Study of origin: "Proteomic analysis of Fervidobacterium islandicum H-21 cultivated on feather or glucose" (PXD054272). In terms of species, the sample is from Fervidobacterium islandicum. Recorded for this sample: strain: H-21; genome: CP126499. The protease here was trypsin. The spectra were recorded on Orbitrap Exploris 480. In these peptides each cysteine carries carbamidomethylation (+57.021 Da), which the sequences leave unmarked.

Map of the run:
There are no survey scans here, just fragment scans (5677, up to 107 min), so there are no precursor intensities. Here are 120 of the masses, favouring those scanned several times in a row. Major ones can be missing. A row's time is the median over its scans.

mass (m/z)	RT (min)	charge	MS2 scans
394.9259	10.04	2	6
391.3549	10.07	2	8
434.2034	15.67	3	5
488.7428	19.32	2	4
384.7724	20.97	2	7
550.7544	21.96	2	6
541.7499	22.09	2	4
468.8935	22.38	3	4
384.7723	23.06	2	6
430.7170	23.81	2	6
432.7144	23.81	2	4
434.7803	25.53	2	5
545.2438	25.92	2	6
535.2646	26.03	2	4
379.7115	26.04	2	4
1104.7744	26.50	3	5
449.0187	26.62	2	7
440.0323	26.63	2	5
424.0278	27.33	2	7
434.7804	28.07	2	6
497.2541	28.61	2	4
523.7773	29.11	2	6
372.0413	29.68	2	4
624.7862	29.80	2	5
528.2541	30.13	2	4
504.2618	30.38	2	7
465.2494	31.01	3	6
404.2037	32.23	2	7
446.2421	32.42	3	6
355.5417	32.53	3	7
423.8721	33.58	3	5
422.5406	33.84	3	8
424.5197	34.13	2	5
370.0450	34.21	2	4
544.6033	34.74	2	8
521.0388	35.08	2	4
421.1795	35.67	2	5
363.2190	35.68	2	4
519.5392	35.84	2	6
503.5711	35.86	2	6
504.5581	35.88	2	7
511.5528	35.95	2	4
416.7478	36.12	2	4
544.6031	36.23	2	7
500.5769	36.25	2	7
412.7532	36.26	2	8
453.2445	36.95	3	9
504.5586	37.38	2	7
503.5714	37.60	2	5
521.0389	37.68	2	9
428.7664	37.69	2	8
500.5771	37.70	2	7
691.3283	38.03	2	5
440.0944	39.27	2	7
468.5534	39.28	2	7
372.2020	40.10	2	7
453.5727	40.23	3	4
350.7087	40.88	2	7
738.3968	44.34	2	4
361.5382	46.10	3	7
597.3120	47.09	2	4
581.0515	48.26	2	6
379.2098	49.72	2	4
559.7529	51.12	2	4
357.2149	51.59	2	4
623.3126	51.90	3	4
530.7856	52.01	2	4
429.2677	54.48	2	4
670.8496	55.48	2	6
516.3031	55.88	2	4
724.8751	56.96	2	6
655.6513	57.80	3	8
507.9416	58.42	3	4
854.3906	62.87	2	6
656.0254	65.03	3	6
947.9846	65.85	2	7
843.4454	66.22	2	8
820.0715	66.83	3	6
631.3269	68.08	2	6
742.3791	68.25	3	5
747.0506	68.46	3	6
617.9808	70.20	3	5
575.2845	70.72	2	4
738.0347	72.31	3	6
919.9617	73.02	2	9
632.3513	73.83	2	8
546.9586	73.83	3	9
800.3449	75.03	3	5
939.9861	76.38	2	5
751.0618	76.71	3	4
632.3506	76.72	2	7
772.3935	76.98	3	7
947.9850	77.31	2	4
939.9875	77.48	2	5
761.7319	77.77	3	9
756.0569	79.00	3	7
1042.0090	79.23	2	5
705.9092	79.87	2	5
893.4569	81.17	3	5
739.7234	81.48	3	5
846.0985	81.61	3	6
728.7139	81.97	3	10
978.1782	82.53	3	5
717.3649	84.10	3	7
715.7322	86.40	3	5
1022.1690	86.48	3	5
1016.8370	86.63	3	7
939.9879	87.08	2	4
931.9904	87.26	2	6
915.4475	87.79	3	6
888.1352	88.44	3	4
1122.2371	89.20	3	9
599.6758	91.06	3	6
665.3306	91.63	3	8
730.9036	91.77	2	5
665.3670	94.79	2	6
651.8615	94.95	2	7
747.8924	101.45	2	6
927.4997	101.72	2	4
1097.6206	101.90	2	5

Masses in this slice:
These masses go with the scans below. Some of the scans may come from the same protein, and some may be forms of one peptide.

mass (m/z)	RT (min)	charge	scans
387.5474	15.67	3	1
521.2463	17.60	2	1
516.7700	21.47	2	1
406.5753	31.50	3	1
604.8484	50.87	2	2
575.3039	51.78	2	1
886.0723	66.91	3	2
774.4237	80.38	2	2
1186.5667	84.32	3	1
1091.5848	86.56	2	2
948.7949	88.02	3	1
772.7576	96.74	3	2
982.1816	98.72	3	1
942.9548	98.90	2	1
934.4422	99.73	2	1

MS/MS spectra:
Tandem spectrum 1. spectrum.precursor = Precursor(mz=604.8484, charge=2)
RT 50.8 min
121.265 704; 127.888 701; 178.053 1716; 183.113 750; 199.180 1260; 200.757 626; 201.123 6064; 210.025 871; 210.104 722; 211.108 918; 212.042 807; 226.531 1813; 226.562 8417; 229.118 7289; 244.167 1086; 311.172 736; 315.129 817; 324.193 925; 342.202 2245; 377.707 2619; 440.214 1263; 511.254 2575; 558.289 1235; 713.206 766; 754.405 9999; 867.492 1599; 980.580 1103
Fragment matches: 201.123 = a2 | 211.108 = b2-H2O | 229.118 = b2 | 244.167 = y2 | 311.172 = int. PVN | 315.129 = int. NEA | 324.193 = b3-H2O | 342.202 = b3 | 377.707 = y7++ | 440.214 = int. PVNE | 511.254 = int. PVNEA | 558.289 = y5 | 754.405 = y7 | 867.492 = y8 | 980.580 = y9
What it could be:
* EVIIPVNEAPK 0.99

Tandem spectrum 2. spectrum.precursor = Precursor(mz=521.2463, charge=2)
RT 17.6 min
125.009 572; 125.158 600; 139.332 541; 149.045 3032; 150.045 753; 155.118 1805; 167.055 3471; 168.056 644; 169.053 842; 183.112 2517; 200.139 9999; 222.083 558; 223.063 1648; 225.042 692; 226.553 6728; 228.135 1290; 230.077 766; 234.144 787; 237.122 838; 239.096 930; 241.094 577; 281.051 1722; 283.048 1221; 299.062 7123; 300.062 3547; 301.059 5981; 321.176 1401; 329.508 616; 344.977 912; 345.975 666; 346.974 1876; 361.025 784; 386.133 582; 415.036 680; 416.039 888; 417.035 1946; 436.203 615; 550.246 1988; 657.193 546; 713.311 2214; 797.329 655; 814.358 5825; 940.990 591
Fragment matches: 200.139 = a2 | 228.135 = b2 | 234.144 = y2 | 321.176 = y3 | 436.203 = y4 | 550.246 = y5 | 713.311 = y6 | 797.329 = y7-NH3 | 814.358 = y7
What it could be:
* NLTYNDSSK 0.99

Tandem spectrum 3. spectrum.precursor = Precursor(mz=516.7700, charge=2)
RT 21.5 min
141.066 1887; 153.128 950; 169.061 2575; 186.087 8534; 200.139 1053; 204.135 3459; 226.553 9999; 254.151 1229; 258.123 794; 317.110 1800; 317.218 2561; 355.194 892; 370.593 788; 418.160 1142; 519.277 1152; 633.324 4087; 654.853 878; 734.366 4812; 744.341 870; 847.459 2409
Fragment matches: 169.061 = b2-NH3 | 186.087 = b2 | 204.135 = y2 | 317.110 = int. NSD | 317.218 = y3 | 418.160 = int. TNSD | 519.277 = y5 | 633.324 = y6 | 734.366 = y7 | 847.459 = y8
What it could be:
* ANLTNSDIGK 0.99

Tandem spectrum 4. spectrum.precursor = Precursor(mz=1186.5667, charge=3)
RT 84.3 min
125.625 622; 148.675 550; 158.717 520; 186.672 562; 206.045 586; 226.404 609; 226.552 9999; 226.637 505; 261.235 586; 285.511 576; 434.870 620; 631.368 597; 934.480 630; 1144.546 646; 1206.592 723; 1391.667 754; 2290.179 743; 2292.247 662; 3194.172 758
Fragment matches: 631.368 = y5 | 1206.592 = y11 | 1391.667 = y13
What it could be:
* NSSVTATNSGNYPYVGGLIGDVNADTGSTNPM(ox)IVR 0.60
* something else 0.40

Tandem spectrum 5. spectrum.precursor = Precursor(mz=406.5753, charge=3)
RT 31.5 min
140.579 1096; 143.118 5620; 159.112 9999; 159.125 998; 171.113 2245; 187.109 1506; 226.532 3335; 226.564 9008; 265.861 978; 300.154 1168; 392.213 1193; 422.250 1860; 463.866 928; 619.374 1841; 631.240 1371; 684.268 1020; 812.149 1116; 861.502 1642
Fragment matches: 159.112 = a2 | 187.109 = b2 | 300.154 = int. GIE | 392.213 = y4 | 422.250 = y8-H2O++ | 619.374 = y6 | 861.502 = y8
What it could be:
* SVGIEIVKGTSK 0.90

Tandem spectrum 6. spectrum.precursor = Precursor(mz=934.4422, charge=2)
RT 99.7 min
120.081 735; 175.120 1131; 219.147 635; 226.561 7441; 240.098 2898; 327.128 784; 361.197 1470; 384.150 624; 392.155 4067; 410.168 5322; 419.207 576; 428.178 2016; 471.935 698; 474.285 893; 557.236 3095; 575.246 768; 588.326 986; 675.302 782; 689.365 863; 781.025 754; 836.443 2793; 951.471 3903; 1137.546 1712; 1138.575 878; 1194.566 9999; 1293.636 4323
Fragment matches: 120.081 = imm(F) | 175.120 = y1 | 240.098 = b2 | 327.128 = b3 | 361.197 = y2 | 410.168 = b4-H2O | 428.178 = b4 | 474.285 = y3 | 557.236 = b5-H2O | 575.246 = b5 | 588.326 = y4 | 689.365 = y5 | 836.443 = y6 | 951.471 = y7 | 1137.546 = y8 | 1194.566 = y9 | 1293.636 = y10
What it could be:
* (pyro)-QQSTFVGWDFTNIWR 0.99

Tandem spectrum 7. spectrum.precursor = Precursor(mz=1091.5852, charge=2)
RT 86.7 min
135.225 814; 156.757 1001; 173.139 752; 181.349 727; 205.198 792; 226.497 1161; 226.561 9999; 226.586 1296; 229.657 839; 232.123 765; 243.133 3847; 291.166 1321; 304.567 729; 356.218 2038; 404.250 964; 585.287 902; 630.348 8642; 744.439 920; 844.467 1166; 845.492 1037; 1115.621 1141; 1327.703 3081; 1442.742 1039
Fragment matches: 243.133 = b2 | 291.166 = y3 | 356.218 = b3 | 404.250 = y4 | 585.287 = int. PDTGIT | 630.348 = y6 | 844.467 = y8 | 1115.621 = y11 | 1327.703 = y13
What it could be:
* LEILNSANPDTGITIPEISGK 0.90

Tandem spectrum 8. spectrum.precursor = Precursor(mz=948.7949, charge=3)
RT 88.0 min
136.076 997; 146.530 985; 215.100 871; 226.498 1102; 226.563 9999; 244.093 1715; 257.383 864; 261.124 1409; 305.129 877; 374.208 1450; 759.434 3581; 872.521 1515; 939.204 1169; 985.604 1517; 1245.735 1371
Fragment matches: 136.076 = imm(Y) | 244.093 = b2 | 374.208 = int. PYL | 759.434 = y7 | 872.521 = y8 | 985.604 = y9
What it could be:
* ENIGYTFAGGDGSESNPYLIGTVNQLK 0.60
* something else 0.40

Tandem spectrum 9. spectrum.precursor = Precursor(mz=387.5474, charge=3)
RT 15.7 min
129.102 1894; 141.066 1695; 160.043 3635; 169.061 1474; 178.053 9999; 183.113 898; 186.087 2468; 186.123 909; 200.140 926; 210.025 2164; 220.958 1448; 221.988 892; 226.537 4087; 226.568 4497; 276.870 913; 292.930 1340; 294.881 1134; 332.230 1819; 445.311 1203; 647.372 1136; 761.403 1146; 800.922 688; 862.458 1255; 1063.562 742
Relative to scan 3, this peptide measures about 128.09 Da heavier. Shared peaks include scan 3's b2. Shifted by that mass: that scan's y2 to 332.230 (y3 here), y3 to 445.311 (y4 here), y5 to 647.372 (y6 here), y6 to 761.403 (y7 here), y7 to 862.458 (y8 here).
Fragment matches: 129.102 = y1-H2O | 169.061 = b2-NH3 | 186.087 = b2 | 332.230 = y3 | 445.311 = y4 | 647.372 = y6 | 761.403 = y7 | 862.458 = y8
What it could be:
* ANLTNSDIGKK 0.99

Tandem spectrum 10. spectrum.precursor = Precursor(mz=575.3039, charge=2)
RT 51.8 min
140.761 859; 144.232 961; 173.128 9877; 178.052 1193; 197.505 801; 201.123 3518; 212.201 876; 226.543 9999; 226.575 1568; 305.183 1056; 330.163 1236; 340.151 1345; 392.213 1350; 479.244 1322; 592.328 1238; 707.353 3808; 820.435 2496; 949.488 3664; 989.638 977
Fragment matches: 173.128 = a2 | 201.123 = b2 | 305.183 = y3 | 330.163 = b3 | 392.213 = y4 | 479.244 = y5 | 592.328 = y6 | 707.353 = y7 | 820.435 = y8 | 949.488 = y9
What it could be:
* SLEIDLSSGTK 0.99

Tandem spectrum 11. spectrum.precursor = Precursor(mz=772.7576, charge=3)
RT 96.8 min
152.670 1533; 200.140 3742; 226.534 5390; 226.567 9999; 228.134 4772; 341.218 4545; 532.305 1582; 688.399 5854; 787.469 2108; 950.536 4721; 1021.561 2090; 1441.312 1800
Fragment matches: 200.140 = a2 | 228.134 = b2 | 341.218 = b3 | 532.305 = y6 | 688.399 = y8 | 787.469 = y9 | 950.536 = y10 | 1021.561 = y11
What it could be:
* NLILENANITAQAYVGVLSGGAK 0.90

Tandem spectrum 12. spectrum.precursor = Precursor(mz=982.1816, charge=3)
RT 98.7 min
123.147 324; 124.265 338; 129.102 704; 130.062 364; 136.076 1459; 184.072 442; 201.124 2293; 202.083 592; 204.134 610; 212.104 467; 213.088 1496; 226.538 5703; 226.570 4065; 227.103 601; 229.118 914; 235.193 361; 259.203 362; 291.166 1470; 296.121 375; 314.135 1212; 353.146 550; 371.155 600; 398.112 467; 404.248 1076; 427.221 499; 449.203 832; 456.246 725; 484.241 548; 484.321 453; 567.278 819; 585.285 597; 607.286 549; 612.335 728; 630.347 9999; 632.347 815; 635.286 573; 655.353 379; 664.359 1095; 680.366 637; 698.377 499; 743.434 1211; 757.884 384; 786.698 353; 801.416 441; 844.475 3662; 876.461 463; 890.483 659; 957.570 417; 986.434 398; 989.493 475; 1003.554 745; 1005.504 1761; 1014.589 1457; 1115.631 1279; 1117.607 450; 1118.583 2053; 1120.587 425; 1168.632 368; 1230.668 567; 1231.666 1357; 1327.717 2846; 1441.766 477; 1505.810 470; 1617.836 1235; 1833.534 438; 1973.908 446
Compared with scan 7, the neutral mass is about 762.37 Da heavier. Recurring here: scan 7's y3, y4, y6, y8, y11 and y13. Shifted by that mass: scan 7's b2 to 1005.504 (b8 here), b3 to 1118.583 (b9 here).
Fragment matches: 129.102 = y1-H2O | 136.076 = imm(Y) | 184.072 = int. NS-H2O | 201.124 = a2 | 202.083 = int. NS | 204.134 = y2 | 212.104 = int. NP | 213.088 = int. PD | 227.103 = int. PE | 229.118 = b2 | 291.166 = y3 | 314.135 = int. PDT | 371.155 = int. PDTG | 404.248 = y4 | 427.221 = int. PEIS | 449.203 = b4 | 484.241 = int. PDTGI | 585.285 = int. PDTGIT | 607.286 = a5 | 612.335 = y6-H2O | 630.347 = y6 | 635.286 = b5 | 655.353 = y13-H2O++ | 664.359 = y13++ | 743.434 = y7 | 844.475 = y8 | 876.461 = b7 | 957.570 = y9 | 1005.504 = b8 | 1014.589 = y10 | 1115.631 = y11 | 1118.583 = b9 | 1230.668 = y12 | 1231.666 = b10 | 1327.717 = y13 | 1441.766 = y14 | 1617.836 = b14
What it could be:
* DIYGWKLEILNSANPDTGITIPEISGK 0.99

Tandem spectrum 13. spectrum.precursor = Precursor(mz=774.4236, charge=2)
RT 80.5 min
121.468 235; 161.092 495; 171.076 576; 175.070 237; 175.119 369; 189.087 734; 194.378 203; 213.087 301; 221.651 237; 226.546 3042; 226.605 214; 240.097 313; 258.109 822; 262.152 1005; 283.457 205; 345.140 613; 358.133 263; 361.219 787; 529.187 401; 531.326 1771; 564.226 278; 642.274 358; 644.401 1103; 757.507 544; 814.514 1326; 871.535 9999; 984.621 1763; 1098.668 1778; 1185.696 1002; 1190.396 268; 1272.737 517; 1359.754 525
Fragment matches: 161.092 = a2 | 171.076 = b2-H2O | 175.070 = int. SS | 175.119 = y1 | 189.087 = b2 | 258.109 = b3-H2O | 262.152 = y2 | 345.140 = b4-H2O | 361.219 = y3 | 531.326 = y5 | 564.226 = b6 | 814.514 = y8 | 871.535 = y9 | 984.621 = y10 | 1098.668 = y11 | 1185.696 = y12 | 1272.737 = y13 | 1359.754 = y14
What it could be:
* STSSSNIGGLIGLVSR 0.99

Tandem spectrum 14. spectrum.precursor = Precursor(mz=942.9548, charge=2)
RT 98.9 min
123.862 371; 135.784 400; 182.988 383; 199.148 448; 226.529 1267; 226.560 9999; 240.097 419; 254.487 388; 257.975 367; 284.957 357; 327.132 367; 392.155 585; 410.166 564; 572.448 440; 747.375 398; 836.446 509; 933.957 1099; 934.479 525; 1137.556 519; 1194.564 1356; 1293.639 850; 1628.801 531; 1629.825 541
Relative to scan 6, the neutral mass is about 17.03 Da heavier. Shared peaks include that scan's y6, y8, y9 and y10.
Fragment matches: 240.097 = b2-NH3 | 327.132 = b3-NH3 | 836.446 = y6 | 933.957 = precursor-H2O++ | 1137.556 = y8 | 1194.564 = y9 | 1293.639 = y10 | 1628.801 = y13
What it could be:
* QQSTFVGWDFTNIWR 0.90

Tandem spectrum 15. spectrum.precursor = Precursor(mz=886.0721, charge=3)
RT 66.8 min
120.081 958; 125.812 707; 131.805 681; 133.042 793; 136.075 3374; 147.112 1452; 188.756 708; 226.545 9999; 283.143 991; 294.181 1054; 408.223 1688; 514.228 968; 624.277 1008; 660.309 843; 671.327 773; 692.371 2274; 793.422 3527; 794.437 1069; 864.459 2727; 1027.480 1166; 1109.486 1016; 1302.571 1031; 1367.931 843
Fragment matches: 120.081 = imm(F) | 133.042 = imm(C(cam)) | 136.075 = imm(Y) | 147.112 = y1 | 283.143 = a2 | 294.181 = y2 | 408.223 = y3 | 624.277 = b5 | 692.371 = y6 | 793.422 = y7 | 864.459 = y8 | 1109.486 = b10-NH3 | 1302.571 = y11
What it could be:
* FYANQTTNSVVEDCYATGQVNFK 0.90

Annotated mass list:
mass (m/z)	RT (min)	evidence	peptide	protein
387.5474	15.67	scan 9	ANLTNSDIGKK	GLUG domain-containing protein (A0AAI8GDW1)
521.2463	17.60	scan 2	NLTYNDSSK	GLUG domain-containing protein (A0AAI8GDW1)
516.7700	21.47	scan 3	ANLTNSDIGK	GLUG domain-containing protein (A0AAI8GDW1)
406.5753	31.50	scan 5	SVGIEIVKGTSK	GLUG domain-containing protein (A0AAI8GDW1)
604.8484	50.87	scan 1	EVIIPVNEAPK	GLUG domain-containing protein (A0AAI8GDW1)
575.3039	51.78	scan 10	SLEIDLSSGTK	GLUG domain-containing protein (A0AAI8GDW1)
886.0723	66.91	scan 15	FYANQTTNSVVEDCYATGQVNFK	GLUG domain-containing protein (A0AAI8GDW1)
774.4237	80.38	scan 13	STSSSNIGGLIGLVSR	GLUG domain-containing protein (A0AAI8GDW1)
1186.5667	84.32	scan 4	NSSVTATNSGNYPYVGGLIGDVNADTGSTNPM(ox)IVR (uncertain)	GLUG domain-containing protein (A0AAI8GDW1), if the peptide is right
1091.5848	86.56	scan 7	LEILNSANPDTGITIPEISGK	GLUG domain-containing protein (A0AAI8GDW1)
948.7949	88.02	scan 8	ENIGYTFAGGDGSESNPYLIGTVNQLK (uncertain)	GLUG domain-containing protein (A0AAI8GDW1), if the peptide is right
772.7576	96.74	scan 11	NLILENANITAQAYVGVLSGGAK	GLUG domain-containing protein (A0AAI8GDW1)
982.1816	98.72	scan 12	DIYGWKLEILNSANPDTGITIPEISGK	GLUG domain-containing protein (A0AAI8GDW1)
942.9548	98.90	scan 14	QQSTFVGWDFTNIWR	GLUG domain-containing protein (A0AAI8GDW1)
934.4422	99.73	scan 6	(pyro)-QQSTFVGWDFTNIWR	GLUG domain-containing protein (A0AAI8GDW1)

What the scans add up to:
- Scans 1, 2, 3, 5, 6, 7, 9, 10, 11, 12, 13, 14 and 15: 12 peptides of GLUG domain-containing protein (NA23_10010, A0AAI8GDW1). These scans cover residues 43-69, 92-102, 116-126, 285-307, 488-496, 512-534, 605-643 and 719-733 of its 747 residues. Scans 4 and 8 may belong here too.